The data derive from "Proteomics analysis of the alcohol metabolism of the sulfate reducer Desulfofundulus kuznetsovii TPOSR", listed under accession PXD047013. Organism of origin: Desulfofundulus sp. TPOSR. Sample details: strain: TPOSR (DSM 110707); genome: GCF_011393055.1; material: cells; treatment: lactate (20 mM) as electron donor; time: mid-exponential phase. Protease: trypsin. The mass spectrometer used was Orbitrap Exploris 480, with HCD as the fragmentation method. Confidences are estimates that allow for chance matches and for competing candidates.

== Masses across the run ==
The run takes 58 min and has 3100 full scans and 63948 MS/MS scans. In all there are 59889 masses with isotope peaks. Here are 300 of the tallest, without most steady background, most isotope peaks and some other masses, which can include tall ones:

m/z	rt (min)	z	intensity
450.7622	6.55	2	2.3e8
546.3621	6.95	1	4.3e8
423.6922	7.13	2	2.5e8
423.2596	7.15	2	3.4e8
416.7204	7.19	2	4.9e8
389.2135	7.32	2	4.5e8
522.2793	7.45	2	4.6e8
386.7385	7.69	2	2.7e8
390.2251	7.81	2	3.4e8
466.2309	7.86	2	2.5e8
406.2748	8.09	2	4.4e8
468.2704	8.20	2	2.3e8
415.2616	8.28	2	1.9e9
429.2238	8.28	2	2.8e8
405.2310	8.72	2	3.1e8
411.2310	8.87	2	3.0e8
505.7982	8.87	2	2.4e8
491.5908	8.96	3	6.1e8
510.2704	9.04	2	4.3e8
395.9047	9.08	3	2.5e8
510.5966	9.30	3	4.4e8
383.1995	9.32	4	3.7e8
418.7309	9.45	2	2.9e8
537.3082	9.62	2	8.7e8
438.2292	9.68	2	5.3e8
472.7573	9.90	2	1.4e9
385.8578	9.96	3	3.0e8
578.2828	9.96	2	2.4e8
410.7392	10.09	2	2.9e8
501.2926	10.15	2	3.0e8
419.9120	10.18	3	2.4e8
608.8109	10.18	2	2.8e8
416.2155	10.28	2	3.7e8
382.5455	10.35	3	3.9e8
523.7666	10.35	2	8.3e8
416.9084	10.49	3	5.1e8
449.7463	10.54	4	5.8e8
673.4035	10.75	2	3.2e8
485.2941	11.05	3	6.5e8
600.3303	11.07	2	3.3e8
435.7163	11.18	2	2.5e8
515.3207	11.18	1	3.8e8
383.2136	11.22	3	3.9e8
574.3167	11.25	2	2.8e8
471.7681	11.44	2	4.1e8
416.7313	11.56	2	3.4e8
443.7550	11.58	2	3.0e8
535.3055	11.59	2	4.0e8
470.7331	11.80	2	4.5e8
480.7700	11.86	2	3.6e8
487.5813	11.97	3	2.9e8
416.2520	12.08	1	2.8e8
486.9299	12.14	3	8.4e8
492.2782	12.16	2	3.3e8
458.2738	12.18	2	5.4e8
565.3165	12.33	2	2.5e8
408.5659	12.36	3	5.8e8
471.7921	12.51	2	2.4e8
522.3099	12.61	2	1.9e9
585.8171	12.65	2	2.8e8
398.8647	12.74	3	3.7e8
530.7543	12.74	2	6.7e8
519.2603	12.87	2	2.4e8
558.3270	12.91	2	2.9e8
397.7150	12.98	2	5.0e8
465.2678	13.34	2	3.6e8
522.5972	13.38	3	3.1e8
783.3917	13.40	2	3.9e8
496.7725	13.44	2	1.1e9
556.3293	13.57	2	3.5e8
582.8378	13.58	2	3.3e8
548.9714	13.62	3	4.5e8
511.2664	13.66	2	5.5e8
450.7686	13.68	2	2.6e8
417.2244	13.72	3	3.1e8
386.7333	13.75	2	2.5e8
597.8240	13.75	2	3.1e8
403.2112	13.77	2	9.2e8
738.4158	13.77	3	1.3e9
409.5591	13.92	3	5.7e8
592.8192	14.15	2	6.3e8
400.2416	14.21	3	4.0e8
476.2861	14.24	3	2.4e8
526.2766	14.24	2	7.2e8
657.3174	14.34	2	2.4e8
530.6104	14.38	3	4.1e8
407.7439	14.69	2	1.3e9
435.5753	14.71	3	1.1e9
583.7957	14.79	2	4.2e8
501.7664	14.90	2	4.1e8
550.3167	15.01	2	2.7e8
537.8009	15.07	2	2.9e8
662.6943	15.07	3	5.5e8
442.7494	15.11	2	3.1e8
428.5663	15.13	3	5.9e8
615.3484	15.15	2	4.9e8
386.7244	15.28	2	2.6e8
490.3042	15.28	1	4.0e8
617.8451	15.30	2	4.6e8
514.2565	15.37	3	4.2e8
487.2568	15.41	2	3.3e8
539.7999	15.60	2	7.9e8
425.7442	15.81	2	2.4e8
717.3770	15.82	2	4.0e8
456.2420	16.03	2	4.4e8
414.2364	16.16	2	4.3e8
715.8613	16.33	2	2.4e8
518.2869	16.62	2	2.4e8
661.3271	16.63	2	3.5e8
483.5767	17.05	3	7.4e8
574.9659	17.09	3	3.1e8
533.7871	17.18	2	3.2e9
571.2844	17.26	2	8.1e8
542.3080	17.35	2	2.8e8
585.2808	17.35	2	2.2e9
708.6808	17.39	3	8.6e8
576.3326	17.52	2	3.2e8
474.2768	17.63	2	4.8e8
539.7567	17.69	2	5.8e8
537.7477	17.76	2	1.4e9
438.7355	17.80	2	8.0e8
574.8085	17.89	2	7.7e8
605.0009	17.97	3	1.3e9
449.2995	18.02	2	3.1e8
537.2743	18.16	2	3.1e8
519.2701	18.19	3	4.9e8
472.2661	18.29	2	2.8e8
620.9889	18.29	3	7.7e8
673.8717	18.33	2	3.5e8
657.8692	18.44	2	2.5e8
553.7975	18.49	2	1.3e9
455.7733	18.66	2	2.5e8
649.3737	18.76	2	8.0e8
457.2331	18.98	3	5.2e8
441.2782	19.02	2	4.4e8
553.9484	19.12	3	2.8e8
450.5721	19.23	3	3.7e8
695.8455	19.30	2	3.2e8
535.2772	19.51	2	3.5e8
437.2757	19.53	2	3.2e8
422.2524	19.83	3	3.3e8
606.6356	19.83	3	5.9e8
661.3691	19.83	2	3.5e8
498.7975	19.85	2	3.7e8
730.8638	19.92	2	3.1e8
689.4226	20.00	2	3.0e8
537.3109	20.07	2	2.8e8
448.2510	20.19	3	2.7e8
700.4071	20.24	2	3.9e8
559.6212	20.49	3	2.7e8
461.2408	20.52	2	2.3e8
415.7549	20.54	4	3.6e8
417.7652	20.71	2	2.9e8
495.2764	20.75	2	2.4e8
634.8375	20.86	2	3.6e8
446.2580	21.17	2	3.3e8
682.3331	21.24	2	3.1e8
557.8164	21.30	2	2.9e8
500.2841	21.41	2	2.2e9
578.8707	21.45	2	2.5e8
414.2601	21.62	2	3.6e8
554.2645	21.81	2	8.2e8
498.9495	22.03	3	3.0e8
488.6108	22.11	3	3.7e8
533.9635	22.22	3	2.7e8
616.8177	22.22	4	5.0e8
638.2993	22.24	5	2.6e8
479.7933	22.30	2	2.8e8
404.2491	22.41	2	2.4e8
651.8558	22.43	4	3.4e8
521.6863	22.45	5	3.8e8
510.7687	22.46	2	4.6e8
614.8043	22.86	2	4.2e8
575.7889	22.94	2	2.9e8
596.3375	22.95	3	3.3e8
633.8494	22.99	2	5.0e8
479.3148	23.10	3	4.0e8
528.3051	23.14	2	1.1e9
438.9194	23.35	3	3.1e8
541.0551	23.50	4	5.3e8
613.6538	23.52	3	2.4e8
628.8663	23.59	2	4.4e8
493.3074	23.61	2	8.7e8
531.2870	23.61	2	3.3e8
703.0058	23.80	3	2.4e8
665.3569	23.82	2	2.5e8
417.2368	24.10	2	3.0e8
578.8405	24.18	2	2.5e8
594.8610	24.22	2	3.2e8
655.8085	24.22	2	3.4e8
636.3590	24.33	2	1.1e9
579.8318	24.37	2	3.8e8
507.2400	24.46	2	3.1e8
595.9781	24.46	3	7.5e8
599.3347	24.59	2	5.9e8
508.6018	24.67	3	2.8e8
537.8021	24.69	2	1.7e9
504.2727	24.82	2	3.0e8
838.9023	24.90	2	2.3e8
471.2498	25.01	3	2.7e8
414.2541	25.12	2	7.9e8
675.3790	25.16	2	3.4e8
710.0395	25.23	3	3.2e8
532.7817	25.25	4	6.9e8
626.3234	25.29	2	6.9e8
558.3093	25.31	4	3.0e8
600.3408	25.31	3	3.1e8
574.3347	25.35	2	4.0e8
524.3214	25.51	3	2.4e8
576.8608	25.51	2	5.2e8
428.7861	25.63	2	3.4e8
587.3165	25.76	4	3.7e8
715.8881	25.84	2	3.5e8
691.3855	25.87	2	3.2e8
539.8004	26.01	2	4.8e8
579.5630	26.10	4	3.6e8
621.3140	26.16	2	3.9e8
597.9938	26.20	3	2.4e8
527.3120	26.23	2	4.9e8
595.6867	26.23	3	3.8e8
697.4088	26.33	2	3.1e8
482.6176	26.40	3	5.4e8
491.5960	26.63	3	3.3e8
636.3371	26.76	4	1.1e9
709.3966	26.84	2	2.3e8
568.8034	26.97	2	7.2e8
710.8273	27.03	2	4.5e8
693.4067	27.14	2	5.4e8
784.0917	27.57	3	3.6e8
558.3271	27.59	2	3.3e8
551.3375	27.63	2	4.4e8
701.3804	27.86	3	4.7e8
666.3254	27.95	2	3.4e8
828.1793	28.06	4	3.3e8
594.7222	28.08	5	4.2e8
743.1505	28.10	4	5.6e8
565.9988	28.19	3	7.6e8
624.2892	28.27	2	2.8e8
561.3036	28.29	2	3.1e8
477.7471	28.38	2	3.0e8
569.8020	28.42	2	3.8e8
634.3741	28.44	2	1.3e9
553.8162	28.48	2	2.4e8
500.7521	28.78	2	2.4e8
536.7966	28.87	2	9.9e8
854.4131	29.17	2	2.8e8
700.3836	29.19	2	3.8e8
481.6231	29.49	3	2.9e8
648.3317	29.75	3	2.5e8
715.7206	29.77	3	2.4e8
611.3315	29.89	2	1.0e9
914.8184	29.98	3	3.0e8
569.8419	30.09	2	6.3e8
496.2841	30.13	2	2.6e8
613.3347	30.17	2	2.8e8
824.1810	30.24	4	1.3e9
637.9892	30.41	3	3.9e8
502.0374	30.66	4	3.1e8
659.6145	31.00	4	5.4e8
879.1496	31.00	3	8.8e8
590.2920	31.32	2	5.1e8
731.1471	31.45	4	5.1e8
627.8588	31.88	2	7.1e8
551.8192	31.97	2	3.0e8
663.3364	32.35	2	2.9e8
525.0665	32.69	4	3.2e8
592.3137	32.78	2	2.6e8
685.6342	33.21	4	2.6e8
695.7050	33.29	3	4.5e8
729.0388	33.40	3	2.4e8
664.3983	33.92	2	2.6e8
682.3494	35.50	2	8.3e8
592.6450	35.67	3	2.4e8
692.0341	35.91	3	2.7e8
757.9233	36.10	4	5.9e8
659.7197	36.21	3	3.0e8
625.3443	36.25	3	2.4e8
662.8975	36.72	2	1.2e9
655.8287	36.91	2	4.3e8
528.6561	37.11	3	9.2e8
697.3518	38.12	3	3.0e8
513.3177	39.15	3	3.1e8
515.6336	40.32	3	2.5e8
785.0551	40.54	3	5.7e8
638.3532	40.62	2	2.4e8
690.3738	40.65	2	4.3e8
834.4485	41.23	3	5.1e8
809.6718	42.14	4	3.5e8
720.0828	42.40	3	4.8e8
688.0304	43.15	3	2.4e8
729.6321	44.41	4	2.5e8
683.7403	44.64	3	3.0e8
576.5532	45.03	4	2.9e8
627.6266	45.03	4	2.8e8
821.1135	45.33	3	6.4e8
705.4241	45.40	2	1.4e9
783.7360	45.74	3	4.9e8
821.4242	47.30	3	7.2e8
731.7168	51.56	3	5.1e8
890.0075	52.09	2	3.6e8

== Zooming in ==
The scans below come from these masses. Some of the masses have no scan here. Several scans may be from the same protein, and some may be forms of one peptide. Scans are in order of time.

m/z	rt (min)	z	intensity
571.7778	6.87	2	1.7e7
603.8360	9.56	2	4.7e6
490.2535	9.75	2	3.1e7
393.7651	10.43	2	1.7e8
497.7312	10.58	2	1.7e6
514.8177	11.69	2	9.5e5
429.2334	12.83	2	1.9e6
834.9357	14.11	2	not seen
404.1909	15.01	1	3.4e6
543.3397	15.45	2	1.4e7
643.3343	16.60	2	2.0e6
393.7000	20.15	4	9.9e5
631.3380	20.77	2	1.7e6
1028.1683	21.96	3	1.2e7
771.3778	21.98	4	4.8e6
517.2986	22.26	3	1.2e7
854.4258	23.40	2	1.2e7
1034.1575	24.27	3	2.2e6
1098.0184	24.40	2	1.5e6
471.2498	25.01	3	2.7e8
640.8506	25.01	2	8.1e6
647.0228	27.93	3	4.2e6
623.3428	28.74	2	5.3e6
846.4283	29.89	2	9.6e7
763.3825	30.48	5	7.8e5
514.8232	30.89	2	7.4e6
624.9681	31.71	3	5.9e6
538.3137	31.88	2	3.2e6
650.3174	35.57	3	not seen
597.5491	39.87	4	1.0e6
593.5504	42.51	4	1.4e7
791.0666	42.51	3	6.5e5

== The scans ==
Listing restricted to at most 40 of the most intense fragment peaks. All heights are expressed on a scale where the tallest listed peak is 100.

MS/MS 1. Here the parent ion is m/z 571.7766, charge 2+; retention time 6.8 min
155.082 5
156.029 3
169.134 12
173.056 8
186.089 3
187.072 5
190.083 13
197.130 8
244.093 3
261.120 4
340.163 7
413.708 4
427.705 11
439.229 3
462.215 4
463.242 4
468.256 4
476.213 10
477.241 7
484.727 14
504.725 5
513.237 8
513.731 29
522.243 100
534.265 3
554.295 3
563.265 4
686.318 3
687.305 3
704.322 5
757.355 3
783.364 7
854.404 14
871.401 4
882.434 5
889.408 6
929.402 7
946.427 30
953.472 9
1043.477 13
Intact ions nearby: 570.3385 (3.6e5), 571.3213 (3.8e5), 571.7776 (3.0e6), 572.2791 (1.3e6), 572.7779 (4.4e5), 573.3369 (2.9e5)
Annotation: 522.243 is y11++, 946.427 is y10, 513.731 is y11-NH3++, 190.083 is y2, 1043.477 is y11, 169.134 is a2, 953.472 is b10, 513.237 is y11-H2O++, 173.056 is y2-NH3, 197.130 is b2, 477.241 is b10++, 340.163 is int. PGGQ, 929.402 is y10-NH3, 889.408 is y9, 882.434 is b9, 187.072 is int. EG, 704.322 is y7, 155.082 is int. PG, 563.265 is prec-NH3++, 468.256 is int. PGGQK, 261.120 is y3, 871.401 is y9-H2O, 686.318 is y7-H2O, 186.089 is int. GQ, 534.265 is b11++, 244.093 is y3-NH3, 439.229 is b5, 687.305 is y7-NH3
Shortlist:
1. VPGGQKEGEANG 99%

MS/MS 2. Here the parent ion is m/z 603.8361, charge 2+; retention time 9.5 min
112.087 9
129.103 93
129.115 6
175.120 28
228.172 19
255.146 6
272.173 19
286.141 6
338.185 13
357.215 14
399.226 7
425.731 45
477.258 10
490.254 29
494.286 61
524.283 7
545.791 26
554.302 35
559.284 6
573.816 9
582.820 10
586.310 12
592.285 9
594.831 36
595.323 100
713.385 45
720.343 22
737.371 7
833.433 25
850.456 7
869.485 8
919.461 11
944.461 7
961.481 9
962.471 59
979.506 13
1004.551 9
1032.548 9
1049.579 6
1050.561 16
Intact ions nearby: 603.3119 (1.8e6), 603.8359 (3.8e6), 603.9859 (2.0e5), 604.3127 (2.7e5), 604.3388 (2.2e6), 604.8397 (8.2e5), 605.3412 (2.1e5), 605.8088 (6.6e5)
Annotation: 595.323 is prec-NH3++, 494.286 is y3, 962.471 is y7-NH3, 425.731 is y6++, 713.385 is b6, 594.831 is prec-H2O++, 554.302 is y8++, 490.254 is y7++, 175.120 is y1, 545.791 is y8-NH3++, 833.433 is y6-NH3, 720.343 is y5-NH3, 228.172 is b2, 357.215 is b3, 979.506 is y7, 338.185 is y2, 477.258 is y3-NH3, 1004.551 is a8, 1032.548 is b8, 592.285 is y4-NH3, 112.087 is imm(R-NH3), 961.481 is y7-H2O, 869.485 is b7, 737.371 is y5, 850.456 is y6, 129.115 is imm(R)
Shortlist:
1. VKEIQDRYR 99%

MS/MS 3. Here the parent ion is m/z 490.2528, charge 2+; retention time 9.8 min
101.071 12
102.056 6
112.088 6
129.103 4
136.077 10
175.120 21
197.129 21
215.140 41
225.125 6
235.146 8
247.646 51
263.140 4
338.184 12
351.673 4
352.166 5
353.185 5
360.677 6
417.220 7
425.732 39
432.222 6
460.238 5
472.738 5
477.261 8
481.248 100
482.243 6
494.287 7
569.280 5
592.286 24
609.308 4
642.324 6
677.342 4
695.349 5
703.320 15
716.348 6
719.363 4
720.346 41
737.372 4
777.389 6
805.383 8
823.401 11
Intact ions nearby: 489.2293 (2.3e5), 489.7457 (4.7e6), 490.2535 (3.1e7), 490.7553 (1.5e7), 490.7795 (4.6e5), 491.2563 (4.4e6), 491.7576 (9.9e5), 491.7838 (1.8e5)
Against scan 2, this peptide measures about 227.17 Da lighter. The peaks in common include scan 2's y1, y2, y3, y5 and y6++. Shifted by that mass: scan 2's b7 to 642.324 (b5 here), b8 to 805.383 (b6 here).
Annotation: 481.248 is prec-H2O++, 720.346 is y5-NH3, 215.140 is a2, 425.732 is y6++, 592.286 is y4-NH3, 175.120 is y1, 101.071 is imm(Q), 338.184 is y2, 136.077 is imm(Y), 477.261 is y3-NH3, 805.383 is b6, 494.287 is y3, 417.220 is y6-NH3++, 225.125 is b2-H2O, 112.088 is imm(R-NH3), 642.324 is b5, 102.056 is a1, 777.389 is a6, 360.677 is y5-NH3++, 353.185 is b3-H2O, 719.363 is y5-H2O, 609.308 is y4, 737.372 is y5
Shortlist:
1. EIQDRYR 99%

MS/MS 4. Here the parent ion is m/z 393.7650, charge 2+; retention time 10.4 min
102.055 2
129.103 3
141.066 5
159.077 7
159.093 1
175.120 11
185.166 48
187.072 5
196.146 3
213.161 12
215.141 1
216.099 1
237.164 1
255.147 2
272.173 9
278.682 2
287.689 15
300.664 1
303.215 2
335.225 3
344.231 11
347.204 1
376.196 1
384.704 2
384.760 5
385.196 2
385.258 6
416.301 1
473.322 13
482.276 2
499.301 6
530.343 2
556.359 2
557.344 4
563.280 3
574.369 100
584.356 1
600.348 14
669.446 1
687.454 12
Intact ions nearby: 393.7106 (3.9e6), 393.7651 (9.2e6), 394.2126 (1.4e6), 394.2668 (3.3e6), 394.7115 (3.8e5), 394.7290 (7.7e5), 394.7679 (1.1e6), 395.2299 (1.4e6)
Annotation: 574.369 is y5, 185.166 is a2, 287.689 is y5++, 473.322 is y4, 213.161 is b2, 687.454 is y6, 175.120 is y1, 344.231 is y6++, 159.077 is int. TG, 384.760 is prec-H2O++, 141.066 is int. TG-H2O, 557.344 is y5-NH3, 335.225 is y6-H2O++, 556.359 is y5-H2O, 278.682 is y5-H2O++, 303.215 is y2, 669.446 is y6-H2O, 416.301 is y3, 215.141 is int. IT, 237.164 is y4++
Shortlist:
1. VITGLKR 99%

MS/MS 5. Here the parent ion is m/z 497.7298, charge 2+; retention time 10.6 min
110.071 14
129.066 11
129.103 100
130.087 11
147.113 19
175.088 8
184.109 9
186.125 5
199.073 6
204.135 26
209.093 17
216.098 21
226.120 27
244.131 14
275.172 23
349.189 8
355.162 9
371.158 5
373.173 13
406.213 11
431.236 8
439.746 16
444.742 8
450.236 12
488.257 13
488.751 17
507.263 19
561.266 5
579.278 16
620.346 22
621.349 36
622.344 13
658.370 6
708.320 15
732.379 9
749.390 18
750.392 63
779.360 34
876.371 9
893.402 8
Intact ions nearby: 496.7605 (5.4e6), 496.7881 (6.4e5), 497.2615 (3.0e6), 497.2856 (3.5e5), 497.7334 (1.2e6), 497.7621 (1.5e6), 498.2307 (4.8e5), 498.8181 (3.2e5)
Annotation: 129.103 is y1-H2O, 779.360 is y6, 216.098 is b2, 147.113 is y1, 579.278 is y4, 708.320 is y5, 450.236 is y3, 130.087 is y1-NH3, 876.371 is y7-NH3, 349.189 is y2, 893.402 is y7, 199.073 is b2-NH3, 561.266 is y4-H2O
Shortlist:
1. TNAEETW(ox)K 90%

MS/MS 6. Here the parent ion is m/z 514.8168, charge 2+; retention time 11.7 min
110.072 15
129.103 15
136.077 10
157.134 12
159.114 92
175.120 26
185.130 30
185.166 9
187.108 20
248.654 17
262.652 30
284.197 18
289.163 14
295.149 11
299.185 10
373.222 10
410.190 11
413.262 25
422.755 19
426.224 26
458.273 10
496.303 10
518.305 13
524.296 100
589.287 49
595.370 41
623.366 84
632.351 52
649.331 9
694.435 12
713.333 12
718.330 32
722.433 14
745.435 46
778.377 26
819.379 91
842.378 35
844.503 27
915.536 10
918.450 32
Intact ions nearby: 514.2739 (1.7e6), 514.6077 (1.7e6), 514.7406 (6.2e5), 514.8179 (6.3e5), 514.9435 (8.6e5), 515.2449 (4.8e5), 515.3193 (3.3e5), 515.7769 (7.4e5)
Annotation: 632.351 is y5, 745.435 is y6, 185.130 is b2, 844.503 is y7, 175.120 is y1, 422.755 is y7++, 284.197 is b3, 289.163 is y2, 157.134 is a2, 915.536 is y8, 373.222 is y6++, 458.273 is y8++
Shortlist:
1. LAVLQSKNR 95%
Looks chimeric with: ARAPQVVTEYHNR (3+), giving 299.185 is b3, 426.224 is y3, 524.296 is b5, 589.287 is y4, 623.366 is b6, 718.330 is y5, 722.433 is b7, 819.379 is y6, 918.450 is y7

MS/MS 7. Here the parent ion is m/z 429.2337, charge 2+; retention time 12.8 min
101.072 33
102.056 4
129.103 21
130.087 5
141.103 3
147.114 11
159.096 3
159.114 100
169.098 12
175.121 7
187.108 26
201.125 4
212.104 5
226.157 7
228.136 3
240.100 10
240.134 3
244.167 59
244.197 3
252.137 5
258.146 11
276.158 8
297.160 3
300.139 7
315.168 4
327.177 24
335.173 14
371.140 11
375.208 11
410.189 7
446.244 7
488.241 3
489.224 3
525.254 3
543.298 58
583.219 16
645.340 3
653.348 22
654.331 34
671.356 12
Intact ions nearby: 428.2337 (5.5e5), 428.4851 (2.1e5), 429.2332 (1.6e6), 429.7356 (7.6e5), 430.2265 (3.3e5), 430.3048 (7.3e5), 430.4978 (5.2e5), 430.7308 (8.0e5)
Annotation: 159.114 is a2, 244.167 is y2, 543.298 is y5, 654.331 is y6-NH3, 101.072 is imm(Q), 187.108 is b2, 129.103 is y1-H2O, 169.098 is b2-H2O, 671.356 is y6, 375.208 is y3, 147.114 is y1, 226.157 is y2-H2O, 446.244 is y4, 300.139 is int. PAM, 130.087 is y1-NH3, 315.168 is b3, 228.136 is int. VQ, 297.160 is b3-H2O
Shortlist:
1. SVQPAMPK 99%

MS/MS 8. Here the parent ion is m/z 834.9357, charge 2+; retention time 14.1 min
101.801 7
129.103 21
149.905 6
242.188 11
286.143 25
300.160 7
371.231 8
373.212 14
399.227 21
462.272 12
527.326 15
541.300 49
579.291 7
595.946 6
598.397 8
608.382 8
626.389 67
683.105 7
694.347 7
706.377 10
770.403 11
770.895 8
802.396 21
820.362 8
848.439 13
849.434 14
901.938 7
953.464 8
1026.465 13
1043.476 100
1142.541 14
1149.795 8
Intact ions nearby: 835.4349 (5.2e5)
Annotation: 1043.476 is y11, 626.389 is b6, 286.143 is b3, 129.103 is a2, 399.227 is b4, 527.326 is b5, 1142.541 is y12, 1026.465 is y11-NH3, 242.188 is int. IK, 598.397 is a6, 371.231 is a4, 608.382 is b6-H2O
Shortlist:
1. VGEIKVPGGQKEGEANG 90%

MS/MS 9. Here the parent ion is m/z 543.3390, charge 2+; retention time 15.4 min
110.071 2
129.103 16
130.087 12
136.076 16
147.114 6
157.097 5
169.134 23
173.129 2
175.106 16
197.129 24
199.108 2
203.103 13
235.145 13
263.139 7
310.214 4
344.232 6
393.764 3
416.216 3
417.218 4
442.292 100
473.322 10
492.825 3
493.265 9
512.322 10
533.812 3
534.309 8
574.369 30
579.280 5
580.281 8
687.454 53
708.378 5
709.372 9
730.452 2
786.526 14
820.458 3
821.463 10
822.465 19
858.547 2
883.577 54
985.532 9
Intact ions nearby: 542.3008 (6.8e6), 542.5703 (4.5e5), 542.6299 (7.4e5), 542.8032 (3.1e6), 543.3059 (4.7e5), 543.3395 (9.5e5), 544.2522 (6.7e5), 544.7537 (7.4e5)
Relative to scan 4, this peptide measures about 299.15 Da heavier. The peaks in common include scan 4's y4, y5, y6 and y6++.
Annotation: 442.292 is y8++, 883.577 is y8, 687.454 is y6, 574.369 is y5, 197.129 is int. PV, 169.134 is int. PV-CO, 175.106 is a2, 786.526 is y7, 203.103 is b2, 473.322 is y4, 344.232 is y6++, 310.214 is int. PVI, 393.764 is y7++, 199.108 is int. TP
Shortlist:
1. TTPVITGLKR 99%
Looks chimeric with: VYLKYGPDK (2+), giving 147.114 is y1, 263.139 is b2, 416.216 is y4, 579.280 is y5, 820.458 is y7, 821.463 is b7

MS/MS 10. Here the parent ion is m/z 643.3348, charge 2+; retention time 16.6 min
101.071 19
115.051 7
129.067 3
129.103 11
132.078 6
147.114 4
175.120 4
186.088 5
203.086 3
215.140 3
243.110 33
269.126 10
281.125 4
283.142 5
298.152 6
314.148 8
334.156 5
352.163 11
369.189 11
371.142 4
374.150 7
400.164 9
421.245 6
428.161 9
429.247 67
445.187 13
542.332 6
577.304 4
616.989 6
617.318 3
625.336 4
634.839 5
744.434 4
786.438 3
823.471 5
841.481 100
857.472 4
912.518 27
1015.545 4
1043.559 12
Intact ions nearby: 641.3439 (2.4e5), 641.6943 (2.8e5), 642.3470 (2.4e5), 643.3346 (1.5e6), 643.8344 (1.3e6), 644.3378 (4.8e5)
Annotation: 841.481 is y8, 429.247 is y4, 243.110 is b3, 912.518 is y9, 101.071 is imm(Q), 445.187 is b5, 1043.559 is y10, 129.103 is y1-H2O, 428.161 is b5-NH3, 374.150 is b4, 115.051 is b2, 542.332 is y5, 421.245 is y8++, 283.142 is int. PGQ, 823.471 is y8-H2O, 186.088 is int. GQ, 147.114 is y1, 744.434 is y7, 577.304 is y11-H2O++, 215.140 is int. TL, 203.086 is int. MA
Shortlist:
1. GGQMAPTTLPGQK 99%

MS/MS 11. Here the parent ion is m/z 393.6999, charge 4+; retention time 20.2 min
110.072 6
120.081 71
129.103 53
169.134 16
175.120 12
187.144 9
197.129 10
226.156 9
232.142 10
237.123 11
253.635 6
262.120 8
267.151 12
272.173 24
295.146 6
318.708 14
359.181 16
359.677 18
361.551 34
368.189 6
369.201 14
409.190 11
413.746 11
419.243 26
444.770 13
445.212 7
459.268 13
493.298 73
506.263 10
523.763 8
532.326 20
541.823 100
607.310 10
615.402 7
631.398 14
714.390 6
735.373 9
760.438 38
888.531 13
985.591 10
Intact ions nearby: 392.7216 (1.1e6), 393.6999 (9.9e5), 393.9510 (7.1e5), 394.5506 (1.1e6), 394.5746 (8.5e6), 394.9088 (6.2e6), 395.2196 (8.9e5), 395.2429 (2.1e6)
Annotation: 120.081 is imm(F), 359.677 is y6-NH3++, 359.181 is y6-H2O++, 369.201 is y3, 267.151 is a2, 175.120 is y1, 409.190 is b3, 232.142 is y2, 506.263 is y4, 607.310 is y5, 735.373 is y6, 523.763 is y9-H2O++, 110.072 is imm(H), 368.189 is y6++, 295.146 is b2, 253.635 is y4++
Shortlist:
1. FFNVDTIQTHHGR 99%

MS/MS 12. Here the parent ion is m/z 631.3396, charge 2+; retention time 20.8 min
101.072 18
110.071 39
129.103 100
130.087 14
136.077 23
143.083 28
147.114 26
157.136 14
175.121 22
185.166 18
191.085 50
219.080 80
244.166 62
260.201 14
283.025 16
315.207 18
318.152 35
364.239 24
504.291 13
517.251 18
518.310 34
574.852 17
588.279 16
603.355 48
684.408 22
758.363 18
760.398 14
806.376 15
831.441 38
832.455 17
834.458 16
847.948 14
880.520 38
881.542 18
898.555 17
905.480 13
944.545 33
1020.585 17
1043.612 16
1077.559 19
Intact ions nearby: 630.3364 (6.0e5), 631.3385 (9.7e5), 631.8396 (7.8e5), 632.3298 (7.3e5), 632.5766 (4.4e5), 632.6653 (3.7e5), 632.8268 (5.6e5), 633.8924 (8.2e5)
Annotation: 129.103 is y1-H2O, 219.080 is b2, 244.166 is y2, 191.085 is a2, 831.441 is y7, 318.152 is b3, 944.545 is y8, 147.114 is y1, 684.408 is y6, 517.251 is int. LM(ox)QQ, 101.072 is imm(Q), 315.207 is y3, 1043.612 is y9, 130.087 is y1-NH3
Shortlist:
1. SMVLM(ox)QQLAPK 99%

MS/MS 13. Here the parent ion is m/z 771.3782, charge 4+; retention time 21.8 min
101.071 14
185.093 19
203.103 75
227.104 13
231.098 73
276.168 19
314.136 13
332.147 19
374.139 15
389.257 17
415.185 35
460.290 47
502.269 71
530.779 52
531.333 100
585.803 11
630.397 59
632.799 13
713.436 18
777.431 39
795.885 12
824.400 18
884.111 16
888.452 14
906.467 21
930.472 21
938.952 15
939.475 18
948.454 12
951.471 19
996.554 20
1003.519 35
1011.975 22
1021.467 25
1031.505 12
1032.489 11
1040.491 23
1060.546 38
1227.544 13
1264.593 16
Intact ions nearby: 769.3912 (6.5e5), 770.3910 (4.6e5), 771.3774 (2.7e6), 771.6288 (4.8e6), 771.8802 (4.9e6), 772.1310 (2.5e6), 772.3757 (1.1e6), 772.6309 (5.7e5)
Annotation: 531.333 is y5, 203.103 is a2, 231.098 is b2, 502.269 is y9++, 630.397 is y6, 530.779 is y10++, 460.290 is y4, 777.431 is y7, 1060.546 is y10, 1003.519 is y9, 415.185 is b4-H2O, 1021.467 is b9, 1040.491 is b19++, 1011.975 is b18++, 906.467 is y8, 996.554 is y10-CH4SO, 276.168 is y2, 951.471 is y26+++, 332.147 is b3, 713.436 is y7-CH4SO, 389.257 is y3, 884.111 is y24+++, 374.139 is int. PEM(ox), 938.952 is b17-H2O++, 101.071 is imm(Q), 888.452 is y8-H2O, 314.136 is b3-H2O, 227.104 is int. PE, 585.803 is y11-H2O++
Shortlist:
1. TETTPYGRDPEKTGYPTQGPEM(ox)VAAITR 90%

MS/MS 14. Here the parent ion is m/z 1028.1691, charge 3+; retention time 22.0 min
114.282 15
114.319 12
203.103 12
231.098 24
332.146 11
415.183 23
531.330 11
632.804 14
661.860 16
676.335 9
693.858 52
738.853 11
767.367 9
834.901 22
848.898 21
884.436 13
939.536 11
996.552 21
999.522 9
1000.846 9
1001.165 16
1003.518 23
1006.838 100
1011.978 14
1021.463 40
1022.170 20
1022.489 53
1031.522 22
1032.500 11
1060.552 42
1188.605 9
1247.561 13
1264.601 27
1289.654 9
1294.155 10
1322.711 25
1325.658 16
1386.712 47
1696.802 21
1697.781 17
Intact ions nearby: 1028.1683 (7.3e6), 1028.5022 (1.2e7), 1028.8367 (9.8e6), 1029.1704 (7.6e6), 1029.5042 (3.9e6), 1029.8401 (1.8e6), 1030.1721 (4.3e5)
The same neutral mass as scan 13, at another charge and at about the same time. The peaks in common include scan 13's b2, b3, b9, b18++, y5 and y10.
Annotation: 1006.838 is prec-CH4SO+++, 1022.489 is prec-NH3+++, 693.858 is y13++, 1386.712 is y13, 1060.552 is y10, 1021.463 is b9, 1322.711 is y13-CH4SO, 231.098 is b2, 415.183 is b4-H2O, 1031.522 is y19++, 1696.802 is b15, 996.552 is y10-CH4SO, 848.898 is b15++, 1022.170 is prec-H2O+++, 1325.658 is y24++, 661.860 is y13-CH4SO++, 1011.978 is b18++, 1247.561 is b11, 203.103 is a2, 738.853 is b13++, 531.330 is y5, 332.146 is b3, 939.536 is y9-CH4SO, 1188.605 is y11, 676.335 is int. PEKTGY, 999.522 is y19-CH4SO++, 767.367 is b14++, 1289.654 is y12
Shortlist:
1. TETTPYGRDPEKTGYPTQGPEM(ox)VAAITR 90%

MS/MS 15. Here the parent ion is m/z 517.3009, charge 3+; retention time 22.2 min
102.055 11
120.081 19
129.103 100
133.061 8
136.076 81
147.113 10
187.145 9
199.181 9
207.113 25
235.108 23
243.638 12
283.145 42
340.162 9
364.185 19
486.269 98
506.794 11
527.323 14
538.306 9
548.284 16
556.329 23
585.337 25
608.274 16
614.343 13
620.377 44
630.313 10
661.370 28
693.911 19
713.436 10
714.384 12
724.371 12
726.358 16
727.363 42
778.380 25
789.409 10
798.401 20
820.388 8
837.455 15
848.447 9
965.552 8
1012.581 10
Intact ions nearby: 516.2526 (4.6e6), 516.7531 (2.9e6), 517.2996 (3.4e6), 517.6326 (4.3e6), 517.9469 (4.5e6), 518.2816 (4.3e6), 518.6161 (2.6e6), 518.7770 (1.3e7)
Annotation: 129.103 is y1-H2O, 486.269 is y5, 136.076 is imm(Y), 620.377 is y12++, 283.145 is a2, 585.337 is y6, 556.329 is y11++, 120.081 is imm(F), 693.911 is y13++, 837.455 is b7, 243.638 is y5++, 724.371 is b6, 506.794 is y10++, 102.055 is imm(E), 713.436 is y7, 1012.581 is y10, 147.113 is y1, 340.162 is int. PGGQ, 538.306 is b4, 965.552 is b8
Shortlist:
1. YFKVGEIKVPGGQK 99%
Looks chimeric with: KYNAAIIGLAM(ox)NEK (3+), giving 548.284 is b5, 608.274 is y5, 661.370 is b6, 778.380 is y7

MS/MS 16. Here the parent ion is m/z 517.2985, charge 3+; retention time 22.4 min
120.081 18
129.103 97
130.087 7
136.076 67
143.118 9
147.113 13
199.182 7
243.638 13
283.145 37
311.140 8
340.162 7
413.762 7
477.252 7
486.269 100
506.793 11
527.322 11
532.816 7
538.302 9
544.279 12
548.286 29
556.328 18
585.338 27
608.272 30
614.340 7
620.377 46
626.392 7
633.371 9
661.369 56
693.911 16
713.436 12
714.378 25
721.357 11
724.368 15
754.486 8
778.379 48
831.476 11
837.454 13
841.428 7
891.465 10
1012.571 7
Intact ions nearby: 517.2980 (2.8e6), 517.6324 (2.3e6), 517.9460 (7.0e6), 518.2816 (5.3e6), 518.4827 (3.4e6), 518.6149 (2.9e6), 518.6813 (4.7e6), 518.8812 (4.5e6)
The same precursor as scan 15 and at about the same time. The peaks in common include that scan's y5, y5++, y6, y7, y10++, y11++, y12++ and y13++.
Annotation: 486.269 is y5, 129.103 is y1-H2O, 136.076 is imm(Y), 620.377 is y12++, 283.145 is a2, 585.338 is y6, 556.328 is y11++, 120.081 is imm(F), 693.911 is y13++, 724.368 is b6, 837.454 is b7, 243.638 is y5++, 147.113 is y1, 713.436 is y7, 506.793 is y10++, 538.302 is b4, 311.140 is b2, 532.816 is b9++, 340.162 is int. PGGQ, 413.762 is y8++, 130.087 is y1-NH3
Shortlist:
1. YFKVGEIKVPGGQK 99%
Looks chimeric with: KYNAAIIGLAM(ox)NEK (3+), giving 548.286 is b5, 608.272 is y5, 661.369 is b6, 721.357 is y6, 778.379 is y7, 831.476 is b8, 891.465 is y8

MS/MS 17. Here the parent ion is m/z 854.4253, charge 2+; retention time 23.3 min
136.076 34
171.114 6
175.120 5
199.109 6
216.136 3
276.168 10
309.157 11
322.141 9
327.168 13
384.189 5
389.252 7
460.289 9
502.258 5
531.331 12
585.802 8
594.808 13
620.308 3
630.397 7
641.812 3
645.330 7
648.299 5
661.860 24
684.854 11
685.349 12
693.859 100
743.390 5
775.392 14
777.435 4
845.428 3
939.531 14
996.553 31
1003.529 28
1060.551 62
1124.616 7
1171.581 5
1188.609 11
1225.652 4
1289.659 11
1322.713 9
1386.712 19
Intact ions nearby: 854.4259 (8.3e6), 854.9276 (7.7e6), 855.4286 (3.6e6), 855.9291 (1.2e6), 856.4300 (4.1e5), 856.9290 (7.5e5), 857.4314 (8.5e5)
Against scan 13, the neutral mass is about 1374.65 Da lighter. The peaks in common include scan 13's y2, y3, y4, y5, y6, y7, y9 and y10.
Annotation: 693.859 is y13++, 1060.551 is y10, 136.076 is imm(Y), 996.553 is y10-CH4SO, 1003.529 is y9, 661.860 is y13-CH4SO++, 1386.712 is y13, 775.392 is y14++, 939.531 is y9-CH4SO, 327.168 is int. PTQ, 594.808 is y11++, 685.349 is y13-NH3++, 531.331 is y5, 309.157 is int. PTQ-H2O, 1188.609 is y11, 1289.659 is y12, 684.854 is y13-H2O++, 276.168 is y2, 1322.713 is y13-CH4SO, 460.289 is y4, 322.141 is b3, 585.802 is y11-H2O++, 645.330 is y12++, 389.252 is y3, 1124.616 is y11-CH4SO, 630.397 is y6, 199.109 is int. PT, 171.114 is int. VA, 648.299 is b6, 175.120 is y1, 1171.581 is y11-NH3, 384.189 is int. PTQG, 743.390 is y14-CH4SO++, 777.435 is y7, 1225.652 is y12-CH4SO, 620.308 is a6, 845.428 is prec-H2O++
Shortlist:
1. TGYPTQGPEM(ox)VAAITR 99%

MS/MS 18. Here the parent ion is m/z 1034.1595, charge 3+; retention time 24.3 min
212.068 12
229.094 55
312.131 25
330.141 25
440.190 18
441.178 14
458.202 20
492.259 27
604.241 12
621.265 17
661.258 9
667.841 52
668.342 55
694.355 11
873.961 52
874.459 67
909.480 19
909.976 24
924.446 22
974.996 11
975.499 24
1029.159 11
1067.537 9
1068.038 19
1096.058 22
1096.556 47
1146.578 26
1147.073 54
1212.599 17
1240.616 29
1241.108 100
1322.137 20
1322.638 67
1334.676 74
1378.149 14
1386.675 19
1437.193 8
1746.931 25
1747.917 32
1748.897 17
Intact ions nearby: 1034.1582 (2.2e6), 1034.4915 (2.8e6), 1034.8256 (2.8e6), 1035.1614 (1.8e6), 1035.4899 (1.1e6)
Annotation: 1334.676 is y12, 874.459 is y16++ isotope, 229.094 is b2, 668.342 is y12++ isotope, 1147.073 is y22++ isotope, 667.841 is y12++, 873.961 is y16++, 1096.556 is y21++ isotope, 492.259 is y4, 1146.578 is y22++, 312.131 is b3-H2O, 330.141 is b3, 909.976 is y17++ isotope, 975.499 is y18++ isotope, 1096.058 is y21++, 924.446 is y8, 458.202 is b4, 1322.137 is y25++, 909.480 is y17++, 1068.038 is y20++ isotope, 440.190 is b4-H2O, 621.265 is b5, 441.178 is b4-NH3, 604.241 is b5-NH3, 212.068 is b2-NH3, 694.355 is y6, 974.996 is y18++, 661.258 is b6-NH3, 1067.537 is y20++
Shortlist:
1. NNTQYGMTGGQMAPTTLPGQKTETTPYGR 99%

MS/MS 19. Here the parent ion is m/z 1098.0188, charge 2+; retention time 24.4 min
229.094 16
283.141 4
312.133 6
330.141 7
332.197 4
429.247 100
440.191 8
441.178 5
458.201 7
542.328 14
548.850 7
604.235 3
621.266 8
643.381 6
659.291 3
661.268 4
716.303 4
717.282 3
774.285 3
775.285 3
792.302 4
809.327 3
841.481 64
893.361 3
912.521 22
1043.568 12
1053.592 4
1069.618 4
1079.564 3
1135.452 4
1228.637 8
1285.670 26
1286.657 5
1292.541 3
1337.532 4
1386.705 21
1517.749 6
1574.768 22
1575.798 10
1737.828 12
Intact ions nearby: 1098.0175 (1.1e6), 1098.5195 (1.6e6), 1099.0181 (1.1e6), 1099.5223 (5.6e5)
Compared with scan 18, this peptide measures about 905.43 Da lighter. The peaks in common include that scan's b2, b3, b4 and b5. Moved by the same mass: scan 18's y12 to 429.247 (y4 here).
Annotation: 429.247 is y4, 841.481 is y8, 1285.670 is y13, 1574.768 is y16, 912.521 is y9, 1386.705 is y14, 229.094 is b2, 542.328 is y5, 1043.568 is y10, 1737.828 is y17, 1228.637 is y12, 440.191 is b4-H2O, 621.266 is b5, 458.201 is b4, 330.141 is b3, 643.381 is y6, 1517.749 is y15, 312.133 is b3-H2O, 441.178 is b4-NH3, 332.197 is y3, 1337.532 is b13-NH3, 792.302 is b7-NH3, 661.268 is b6-NH3, 283.141 is int. PGQ, 1135.452 is b11-NH3, 809.327 is b7, 893.361 is b8-NH3, 604.235 is b5-NH3
Shortlist:
1. NNTQYGMTGGQMAPTTLPGQK 99%

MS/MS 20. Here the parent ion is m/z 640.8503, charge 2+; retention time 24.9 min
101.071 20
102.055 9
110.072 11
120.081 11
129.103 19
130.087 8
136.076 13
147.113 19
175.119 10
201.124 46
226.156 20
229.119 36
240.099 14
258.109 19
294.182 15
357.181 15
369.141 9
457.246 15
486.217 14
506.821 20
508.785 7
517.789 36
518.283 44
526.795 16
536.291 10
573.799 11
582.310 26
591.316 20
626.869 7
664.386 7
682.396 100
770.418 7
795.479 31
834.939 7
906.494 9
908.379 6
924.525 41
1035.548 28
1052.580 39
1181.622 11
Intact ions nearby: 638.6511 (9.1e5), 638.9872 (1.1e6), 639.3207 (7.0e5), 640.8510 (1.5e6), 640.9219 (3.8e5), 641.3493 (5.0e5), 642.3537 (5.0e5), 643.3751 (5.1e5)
Annotation: 682.396 is y5, 201.124 is a2, 518.283 is y8-NH3++, 924.525 is y7, 1052.580 is y8, 229.119 is b2, 517.789 is y8-H2O++, 795.479 is y6, 1035.548 is y8-NH3, 582.310 is y9-H2O++, 226.156 is int. PK, 591.316 is y9++, 101.071 is imm(Q), 129.103 is y1-H2O, 258.109 is int. EQ, 147.113 is y1, 526.795 is y8++, 357.181 is b3, 457.246 is y3, 294.182 is y2, 486.217 is b4, 240.099 is int. EQ-H2O, 136.076 is imm(Y), 1181.622 is y9, 120.081 is imm(F), 536.291 is int. PKYF, 102.055 is imm(E), 130.087 is y1-NH3
Shortlist:
1. VEQELPKYFK 99%

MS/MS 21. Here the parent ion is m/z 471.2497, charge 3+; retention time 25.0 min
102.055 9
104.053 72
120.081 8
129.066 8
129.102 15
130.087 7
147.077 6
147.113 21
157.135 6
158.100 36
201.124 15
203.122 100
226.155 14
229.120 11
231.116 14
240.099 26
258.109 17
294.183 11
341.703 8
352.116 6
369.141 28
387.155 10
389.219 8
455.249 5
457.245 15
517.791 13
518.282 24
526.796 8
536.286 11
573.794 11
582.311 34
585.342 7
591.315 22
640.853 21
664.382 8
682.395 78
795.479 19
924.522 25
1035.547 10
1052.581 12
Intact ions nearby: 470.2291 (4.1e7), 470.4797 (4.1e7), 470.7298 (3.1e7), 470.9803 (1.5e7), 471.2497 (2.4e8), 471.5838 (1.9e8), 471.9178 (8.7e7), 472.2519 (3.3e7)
Against scan 20, the neutral mass is about 131.04 Da heavier. The two peak together, so the shorter may have broken off the longer in the ion source. The peaks in common include scan 20's y2, y3, y5, y6, y7, y8, y8++ and y9++.
Annotation: 203.122 is a2, 682.395 is y5, 104.053 is imm(M), 582.311 is y9-H2O++, 369.141 is int. EQE-H2O, 240.099 is int. EQ-H2O, 924.522 is y7, 518.282 is y8-NH3++, 591.315 is y9++, 640.853 is y10++, 147.113 is y1, 795.479 is y6, 258.109 is int. EQ, 457.245 is y3, 201.124 is int. VE-CO, 129.102 is y1-H2O, 226.155 is int. PK, 231.116 is b2, 517.791 is y8-H2O++, 1052.581 is y8, 294.183 is y2, 536.286 is int. PKYF, 229.120 is int. VE, 1035.547 is y8-NH3, 387.155 is int. EQE, 102.055 is imm(E), 120.081 is imm(F), 389.219 is int. PKY, 526.796 is y8++, 341.703 is y5++, 130.087 is y1-NH3, 585.342 is y4
Shortlist:
1. MVEQELPKYFK 99%

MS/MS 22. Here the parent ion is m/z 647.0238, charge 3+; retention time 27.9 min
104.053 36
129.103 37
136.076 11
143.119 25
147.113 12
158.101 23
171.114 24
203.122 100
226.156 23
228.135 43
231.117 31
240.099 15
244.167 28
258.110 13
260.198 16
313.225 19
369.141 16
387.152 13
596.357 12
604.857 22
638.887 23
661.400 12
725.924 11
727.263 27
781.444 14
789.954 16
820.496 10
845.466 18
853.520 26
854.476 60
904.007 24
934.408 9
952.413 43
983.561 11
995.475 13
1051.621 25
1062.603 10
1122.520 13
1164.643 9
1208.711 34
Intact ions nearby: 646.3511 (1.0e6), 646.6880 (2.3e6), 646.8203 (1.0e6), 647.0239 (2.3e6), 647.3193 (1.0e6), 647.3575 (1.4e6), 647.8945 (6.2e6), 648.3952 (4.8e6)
Annotation: 203.122 is a2, 854.476 is y14++, 129.103 is y1-H2O, 104.053 is imm(M), 1208.711 is y10, 231.117 is b2, 904.007 is y15++, 226.156 is int. PK, 604.857 is y10++, 845.466 is y14-H2O++, 260.198 is y2, 789.954 is y13++, 369.141 is int. EQE-H2O, 240.099 is int. EQ-H2O, 781.444 is y13-NH3++, 387.152 is int. EQE, 258.110 is int. EQ, 661.400 is y11++, 147.113 is y1, 725.924 is y12++, 136.076 is imm(Y), 983.561 is y8, 820.496 is y7
Shortlist:
1. MVEQELPKYFKVGEIK at M+1 99%

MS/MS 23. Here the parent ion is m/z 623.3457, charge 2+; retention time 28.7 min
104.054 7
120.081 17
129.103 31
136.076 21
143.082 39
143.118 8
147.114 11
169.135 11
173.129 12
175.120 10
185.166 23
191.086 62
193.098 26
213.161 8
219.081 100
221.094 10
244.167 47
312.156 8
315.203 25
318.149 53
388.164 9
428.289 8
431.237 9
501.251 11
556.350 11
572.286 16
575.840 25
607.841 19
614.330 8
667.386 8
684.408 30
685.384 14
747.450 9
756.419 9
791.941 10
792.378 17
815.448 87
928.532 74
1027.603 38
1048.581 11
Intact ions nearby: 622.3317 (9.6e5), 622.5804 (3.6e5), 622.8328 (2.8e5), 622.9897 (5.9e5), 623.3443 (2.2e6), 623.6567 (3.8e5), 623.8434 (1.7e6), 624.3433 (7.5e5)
Relative to scan 12, this peptide measures about 15.99 Da lighter. The peaks in common include scan 12's b2, b3, y1, y2, y3 and y6. Moved by the same mass: scan 12's y7 to 815.448, y9 to 1027.603.
Annotation: 219.081 is b2, 815.448 is y7, 928.532 is y8, 191.086 is a2, 318.149 is b3, 244.167 is y2, 1027.603 is y9, 129.103 is y1-H2O, 684.408 is y6, 315.203 is y3, 185.166 is int. VL-CO, 501.251 is int. LMQQ, 556.350 is y5, 147.114 is y1, 388.164 is int. MQQ, 431.237 is b4, 614.330 is prec-H2O++, 667.386 is y6-NH3, 213.161 is int. VL, 428.289 is y4, 104.054 is imm(M)
Shortlist:
1. SMVLMQQLAPK 90%

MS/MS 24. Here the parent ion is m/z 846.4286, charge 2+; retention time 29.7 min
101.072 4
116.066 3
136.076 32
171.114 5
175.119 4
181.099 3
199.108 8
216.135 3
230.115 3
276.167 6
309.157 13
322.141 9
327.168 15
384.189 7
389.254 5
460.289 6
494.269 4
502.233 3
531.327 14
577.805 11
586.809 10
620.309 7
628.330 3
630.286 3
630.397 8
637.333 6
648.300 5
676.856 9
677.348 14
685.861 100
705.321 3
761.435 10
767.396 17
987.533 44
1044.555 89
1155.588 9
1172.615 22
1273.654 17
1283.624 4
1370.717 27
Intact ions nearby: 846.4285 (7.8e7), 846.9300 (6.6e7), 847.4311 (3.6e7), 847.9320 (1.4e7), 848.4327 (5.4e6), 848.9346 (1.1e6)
Against scan 17, the neutral mass is about 15.99 Da lighter. Shared peaks include that scan's b3, b6, y1, y2, y3, y4, y5 and y6. Shifted by that mass, divided by the ion's charge: scan 17's y7 to 761.435, y9 to 987.533, y10 to 1044.555, y11 to 1172.615, y11++ to 586.809.
Annotation: 685.861 is y13++, 1044.555 is y10, 987.533 is y9, 136.076 is imm(Y), 1370.717 is y13, 1172.615 is y11, 1273.654 is y12, 767.396 is y14++, 327.168 is int. PTQ, 531.327 is y5, 677.348 is y13-NH3++, 309.157 is int. PTQ-H2O, 577.805 is y11-H2O++, 761.435 is y7, 586.809 is y11++, 322.141 is b3, 676.856 is y13-H2O++, 1155.588 is y11-NH3, 199.108 is int. PT, 630.397 is y6, 384.189 is int. PTQG, 620.309 is a6, 276.167 is y2, 460.289 is y4, 637.333 is y12++, 648.300 is b6, 171.114 is int. VA, 389.254 is y3, 175.119 is y1, 494.269 is y9++, 101.072 is imm(Q), 705.321 is b7, 630.286 is b6-H2O, 181.099 is int. PT-H2O, 628.330 is y12-H2O++, 502.233 is b5-H2O, 230.115 is int. TQ
Shortlist:
1. TGYPTQGPEMVAAITR 99%

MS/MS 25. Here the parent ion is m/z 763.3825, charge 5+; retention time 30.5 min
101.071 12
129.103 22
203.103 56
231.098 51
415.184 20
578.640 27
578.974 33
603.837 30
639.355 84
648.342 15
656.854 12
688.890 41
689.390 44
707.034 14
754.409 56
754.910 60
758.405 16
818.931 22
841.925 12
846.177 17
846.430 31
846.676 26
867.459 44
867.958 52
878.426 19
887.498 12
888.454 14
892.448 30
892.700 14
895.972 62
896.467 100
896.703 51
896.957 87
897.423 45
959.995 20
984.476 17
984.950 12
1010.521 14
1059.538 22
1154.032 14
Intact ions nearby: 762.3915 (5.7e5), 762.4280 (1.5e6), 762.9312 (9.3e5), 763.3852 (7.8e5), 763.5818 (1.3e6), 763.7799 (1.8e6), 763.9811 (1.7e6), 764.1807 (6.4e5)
Against scan 13, the neutral mass is about 730.39 Da heavier. Recurring here: scan 13's b2. Moved by the same mass, divided by the ion's charge: scan 13's y9++ to 867.459 (y16++ here), y10++ to 895.972 (y17++ here).
Annotation: 896.467 is y17++ isotope, 639.355 is y12++, 895.972 is y17++, 754.910 is y14++ isotope, 203.103 is a2, 754.409 is y14++, 867.958 is y16++ isotope, 231.098 is b2, 897.423 is b16++, 689.390 is y13++ isotope, 867.459 is y16++, 688.890 is y13++, 578.974 is y16+++ isotope, 603.837 is y11++, 578.640 is y16+++, 818.931 is y15++, 959.995 is y18++, 415.184 is b4-H2O, 1010.521 is y19++, 101.071 is imm(Q)
Shortlist:
1. TETTPYGRDPEKTGYPTQGPEMVAAITREGAYVAR 90%

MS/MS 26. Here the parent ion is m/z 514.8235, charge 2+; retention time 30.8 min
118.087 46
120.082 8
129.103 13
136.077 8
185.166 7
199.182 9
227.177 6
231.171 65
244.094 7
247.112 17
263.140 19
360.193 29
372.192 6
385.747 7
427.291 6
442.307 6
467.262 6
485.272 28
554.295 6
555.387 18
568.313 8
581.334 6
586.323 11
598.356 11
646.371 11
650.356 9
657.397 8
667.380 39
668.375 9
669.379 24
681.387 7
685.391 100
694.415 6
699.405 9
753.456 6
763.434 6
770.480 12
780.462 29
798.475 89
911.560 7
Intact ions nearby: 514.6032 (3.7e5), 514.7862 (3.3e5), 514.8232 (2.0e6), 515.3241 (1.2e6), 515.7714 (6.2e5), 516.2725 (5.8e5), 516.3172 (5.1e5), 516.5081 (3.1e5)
Annotation: 685.391 is b6, 798.475 is b7, 231.171 is y2, 118.087 is y1, 667.380 is b6-H2O, 780.462 is b7-H2O, 485.272 is b4, 770.480 is a7, 586.323 is b5, 199.182 is int. IL-CO, 657.397 is a6, 568.313 is b5-H2O, 911.560 is b8, 244.094 is b2, 372.192 is b3, 467.262 is b4-H2O, 427.291 is int. ITVI, 227.177 is int. IL, 442.307 is int. KITV
Shortlist:
1. NEKITVILV 99%

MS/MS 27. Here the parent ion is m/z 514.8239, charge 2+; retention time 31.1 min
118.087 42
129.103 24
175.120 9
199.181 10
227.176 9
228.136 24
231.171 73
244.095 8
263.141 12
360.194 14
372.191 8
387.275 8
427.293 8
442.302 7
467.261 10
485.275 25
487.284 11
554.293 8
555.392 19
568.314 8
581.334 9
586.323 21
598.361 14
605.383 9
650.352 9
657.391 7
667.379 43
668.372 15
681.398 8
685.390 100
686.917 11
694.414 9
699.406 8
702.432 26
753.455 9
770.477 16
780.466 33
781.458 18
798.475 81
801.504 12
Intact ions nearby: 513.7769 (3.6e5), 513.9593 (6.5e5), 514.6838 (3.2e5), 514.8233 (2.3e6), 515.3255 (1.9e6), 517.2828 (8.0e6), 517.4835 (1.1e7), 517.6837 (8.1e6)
The same precursor as scan 26 and at about the same time. Shared peaks include scan 26's b2, b3, b4, b5, b6, b7, y1 and y2.
Annotation: 685.390 is b6, 798.475 is b7, 231.171 is y2, 667.379 is b6-H2O, 118.087 is y1, 780.466 is b7-H2O, 485.275 is b4, 586.323 is b5, 770.477 is a7, 668.372 is b6-NH3, 467.261 is b4-H2O, 199.181 is int. IL-CO, 227.176 is int. IL, 372.191 is b3, 427.293 is int. ITVI, 568.314 is b5-H2O, 244.095 is b2, 442.302 is int. KITV
Shortlist:
1. NEKITVILV 99%

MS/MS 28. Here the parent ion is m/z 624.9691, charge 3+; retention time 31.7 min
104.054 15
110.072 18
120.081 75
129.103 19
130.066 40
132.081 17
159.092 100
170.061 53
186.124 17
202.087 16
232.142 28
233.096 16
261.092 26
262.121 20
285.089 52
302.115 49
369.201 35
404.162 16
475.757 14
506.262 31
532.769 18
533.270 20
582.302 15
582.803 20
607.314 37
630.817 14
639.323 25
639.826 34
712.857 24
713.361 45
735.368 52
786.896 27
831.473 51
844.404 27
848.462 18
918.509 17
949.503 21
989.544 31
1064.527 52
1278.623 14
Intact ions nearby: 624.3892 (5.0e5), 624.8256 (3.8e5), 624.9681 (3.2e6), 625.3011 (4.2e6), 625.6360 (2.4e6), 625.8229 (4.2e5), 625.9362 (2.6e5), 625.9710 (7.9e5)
Relative to scan 11, this peptide measures about 301.11 Da heavier. Shared peaks include scan 11's y2, y3, y4, y5 and y6.
Annotation: 159.092 is imm(W), 120.081 is imm(F), 1064.527 is y9, 735.368 is y6, 302.115 is b2, 607.314 is y5, 369.201 is y3, 639.826 is y11++ isotope, 506.262 is y4, 232.142 is y2, 639.323 is y11++, 712.857 is y12++, 949.503 is y8, 582.803 is y10++ isotope, 533.270 is y9++ isotope, 262.121 is int. FN, 848.462 is y7, 532.769 is y9++, 110.072 is imm(H), 582.302 is y10++, 630.817 is y11-NH3++
Shortlist:
1. WDFFNVDTIQTHHGR 99%

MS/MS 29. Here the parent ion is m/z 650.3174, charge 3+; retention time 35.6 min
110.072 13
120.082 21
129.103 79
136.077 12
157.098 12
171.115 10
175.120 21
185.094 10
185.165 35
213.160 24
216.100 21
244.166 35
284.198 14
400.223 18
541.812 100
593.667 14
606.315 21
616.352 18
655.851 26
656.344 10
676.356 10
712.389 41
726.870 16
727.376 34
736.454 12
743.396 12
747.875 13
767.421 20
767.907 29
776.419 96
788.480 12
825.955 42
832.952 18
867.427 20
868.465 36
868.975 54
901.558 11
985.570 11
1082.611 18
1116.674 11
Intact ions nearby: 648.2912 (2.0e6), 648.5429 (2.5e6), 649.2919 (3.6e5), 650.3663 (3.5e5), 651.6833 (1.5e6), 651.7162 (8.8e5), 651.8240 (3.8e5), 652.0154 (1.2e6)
Annotation: 129.103 is y1-H2O, 244.166 is y2, 216.100 is b2, 867.427 is y14++, 743.396 is y6
Shortlist:
1. TNAEETWKM(ox)VEQELPK 60%

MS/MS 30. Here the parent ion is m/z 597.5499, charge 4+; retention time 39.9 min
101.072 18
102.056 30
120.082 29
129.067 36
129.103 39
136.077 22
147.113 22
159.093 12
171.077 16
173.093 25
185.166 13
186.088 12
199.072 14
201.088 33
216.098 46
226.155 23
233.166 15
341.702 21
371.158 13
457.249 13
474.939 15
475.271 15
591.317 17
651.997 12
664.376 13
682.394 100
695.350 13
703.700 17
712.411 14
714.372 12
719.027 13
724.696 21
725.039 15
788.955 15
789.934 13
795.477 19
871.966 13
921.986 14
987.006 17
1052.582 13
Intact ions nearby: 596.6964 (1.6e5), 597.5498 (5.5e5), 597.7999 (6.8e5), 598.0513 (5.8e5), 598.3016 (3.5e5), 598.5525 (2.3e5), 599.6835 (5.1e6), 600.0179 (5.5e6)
Compared with scan 21, this peptide measures about 975.44 Da heavier. Shared peaks include that scan's y1, y3, y5, y5++, y6, y8 and y9++.
Annotation: 682.394 is y5, 216.098 is b2, 129.103 is y1-H2O, 201.088 is int. AE, 102.056 is imm(E), 120.082 is imm(F), 173.093 is int. AE-CO, 226.155 is int. PK, 136.077 is imm(Y), 147.113 is y1, 341.702 is y5++, 724.696 is y17+++, 795.477 is y6, 101.072 is imm(Q), 591.317 is y9++, 921.986 is y14++, 199.072 is b2-NH3, 457.249 is y3, 1052.582 is y8, 159.093 is imm(W), 714.372 is y11++, 186.088 is int. NA
Shortlist:
1. TNAEETWKM(ox)VEQELPKYFK 99%

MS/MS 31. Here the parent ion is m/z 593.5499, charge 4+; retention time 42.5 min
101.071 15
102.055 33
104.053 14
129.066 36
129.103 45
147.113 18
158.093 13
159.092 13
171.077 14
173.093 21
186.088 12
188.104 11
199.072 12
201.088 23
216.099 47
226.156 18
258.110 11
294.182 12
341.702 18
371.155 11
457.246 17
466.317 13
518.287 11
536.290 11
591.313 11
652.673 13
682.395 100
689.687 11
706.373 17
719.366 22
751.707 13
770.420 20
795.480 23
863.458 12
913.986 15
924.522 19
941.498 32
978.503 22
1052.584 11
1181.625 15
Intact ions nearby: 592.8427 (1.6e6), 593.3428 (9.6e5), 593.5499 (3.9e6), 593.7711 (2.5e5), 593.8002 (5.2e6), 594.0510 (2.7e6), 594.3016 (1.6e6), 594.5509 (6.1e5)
Compared with scan 30, this peptide measures about 16.00 Da lighter. The peaks in common include that scan's b2, y1, y3, y5, y5++, y6, y8 and y9++. Shifted by that mass, divided by the ion's charge: scan 30's y11++ to 706.373, y14++ to 913.986, y17+++ to 719.366.
Annotation: 682.395 is y5, 216.099 is b2, 129.103 is y1-H2O, 102.055 is imm(E), 201.088 is int. AE, 795.480 is y6, 978.503 is y15++, 719.366 is y17+++, 173.093 is int. AE-CO, 770.420 is y12++, 924.522 is y7, 341.702 is y5++, 147.113 is y1, 226.156 is int. PK, 457.246 is y3, 706.373 is y11++, 913.986 is y14++, 1181.625 is y9, 101.071 is imm(Q), 104.053 is imm(M), 159.092 is imm(W), 652.673 is y15+++, 158.093 is int. NA-CO, 186.088 is int. NA, 863.458 is y13++, 199.072 is b2-NH3, 294.182 is y2, 188.104 is a2, 258.110 is int. EQ, 1052.584 is y8, 536.290 is int. PKYF, 591.313 is y9++, 518.287 is y8-NH3++
Shortlist:
1. TNAEETWKMVEQELPKYFK 99%

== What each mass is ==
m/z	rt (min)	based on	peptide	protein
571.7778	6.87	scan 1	VPGGQKEGEANG	2-oxoglutarate ferredoxin oxidoreductase subunit beta (A0A1M6HU90)
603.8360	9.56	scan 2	VKEIQDRYR	YidC/Oxa1 family membrane protein insertase (A0A1M6D253)
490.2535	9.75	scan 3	EIQDRYR	YidC/Oxa1 family membrane protein insertase (A0A1M6D253)
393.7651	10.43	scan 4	VITGLKR	2-oxoglutarate ferredoxin oxidoreductase subunit beta (A0A1M6HU90)
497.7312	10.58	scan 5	TNAEETW(ox)K	2-oxoglutarate ferredoxin oxidoreductase subunit beta (A0A1M6HU90)
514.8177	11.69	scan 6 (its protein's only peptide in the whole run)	LAVLQSKNR	AAA family ATPase (A0A6N7IQI3) (rests on one peptide)
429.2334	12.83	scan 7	SVQPAMPK	2-oxoglutarate ferredoxin oxidoreductase subunit beta (A0A1M6HU90)
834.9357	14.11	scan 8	VGEIKVPGGQKEGEANG	2-oxoglutarate ferredoxin oxidoreductase subunit beta (A0A1M6HU90)
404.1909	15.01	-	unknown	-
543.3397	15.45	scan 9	TTPVITGLKR	2-oxoglutarate ferredoxin oxidoreductase subunit beta (A0A1M6HU90)
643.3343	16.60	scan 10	GGQMAPTTLPGQK	2-oxoglutarate ferredoxin oxidoreductase subunit beta (A0A1M6HU90)
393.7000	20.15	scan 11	FFNVDTIQTHHGR	2-oxoglutarate ferredoxin oxidoreductase subunit beta (A0A1M6HU90)
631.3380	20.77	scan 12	SMVLM(ox)QQLAPK	YidC/Oxa1 family membrane protein insertase (A0A1M6D253)
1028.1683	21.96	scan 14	TETTPYGRDPEKTGYPTQGPEM(ox)VAAITR	2-oxoglutarate ferredoxin oxidoreductase subunit beta (A0A1M6HU90)
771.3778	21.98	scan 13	TETTPYGRDPEKTGYPTQGPEM(ox)VAAITR	2-oxoglutarate ferredoxin oxidoreductase subunit beta (A0A1M6HU90)
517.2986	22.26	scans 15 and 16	YFKVGEIKVPGGQK	2-oxoglutarate ferredoxin oxidoreductase subunit beta (A0A1M6HU90)
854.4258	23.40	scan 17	TGYPTQGPEM(ox)VAAITR	2-oxoglutarate ferredoxin oxidoreductase subunit beta (A0A1M6HU90)
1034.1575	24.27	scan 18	NNTQYGMTGGQMAPTTLPGQKTETTPYGR	2-oxoglutarate ferredoxin oxidoreductase subunit beta (A0A1M6HU90)
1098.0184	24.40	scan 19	NNTQYGMTGGQMAPTTLPGQK	2-oxoglutarate ferredoxin oxidoreductase subunit beta (A0A1M6HU90)
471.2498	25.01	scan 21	MVEQELPKYFK	2-oxoglutarate ferredoxin oxidoreductase subunit beta (A0A1M6HU90)
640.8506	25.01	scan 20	VEQELPKYFK	2-oxoglutarate ferredoxin oxidoreductase subunit beta (A0A1M6HU90)
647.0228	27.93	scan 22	MVEQELPKYFKVGEIK at M+1	2-oxoglutarate ferredoxin oxidoreductase subunit beta (A0A1M6HU90)
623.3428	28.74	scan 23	SMVLMQQLAPK	YidC/Oxa1 family membrane protein insertase (A0A1M6D253)
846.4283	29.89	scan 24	TGYPTQGPEMVAAITR	2-oxoglutarate ferredoxin oxidoreductase subunit beta (A0A1M6HU90)
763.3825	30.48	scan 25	TETTPYGRDPEKTGYPTQGPEMVAAITREGAYVAR	2-oxoglutarate ferredoxin oxidoreductase subunit beta (A0A1M6HU90)
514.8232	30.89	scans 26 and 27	NEKITVILV	2-oxoglutarate ferredoxin oxidoreductase subunit beta (A0A1M6HU90)
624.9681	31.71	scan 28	WDFFNVDTIQTHHGR	2-oxoglutarate ferredoxin oxidoreductase subunit beta (A0A1M6HU90)
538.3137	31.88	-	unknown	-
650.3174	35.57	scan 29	TNAEETWKM(ox)VEQELPK (uncertain)	2-oxoglutarate ferredoxin oxidoreductase subunit beta (A0A1M6HU90), if the peptide is right
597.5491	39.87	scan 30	TNAEETWKM(ox)VEQELPKYFK	2-oxoglutarate ferredoxin oxidoreductase subunit beta (A0A1M6HU90)
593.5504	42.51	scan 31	TNAEETWKMVEQELPKYFK	2-oxoglutarate ferredoxin oxidoreductase subunit beta (A0A1M6HU90)
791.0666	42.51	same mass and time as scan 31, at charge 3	TNAEETWKMVEQELPKYFK	2-oxoglutarate ferredoxin oxidoreductase subunit beta (A0A1M6HU90)

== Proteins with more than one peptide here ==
- Scans 1, 4, 5, 7, 8, 9, 10, 11, 13, 14, 15, 16, 17, 18, 19, 20, 21, 22, 24, 25, 26, 27, 28, 30 and 31: 20 peptides of 2-oxoglutarate ferredoxin oxidoreductase subunit beta (SAMN02745219_02101, A0A1M6HU90, Desulfofundulus thermosubterraneus). These scans cover residues 2-9, 59-83, 114-178 and 219-254 of its 254 residues. Scan 29 may belong here too.
- Scans 2, 3, 12 and 23: 3 peptides of YidC/Oxa1 family membrane protein insertase (SAMN02745219_00795, A0A1M6D253, Desulfofundulus thermosubterraneus). These scans cover residues 53-72 of its 228 residues.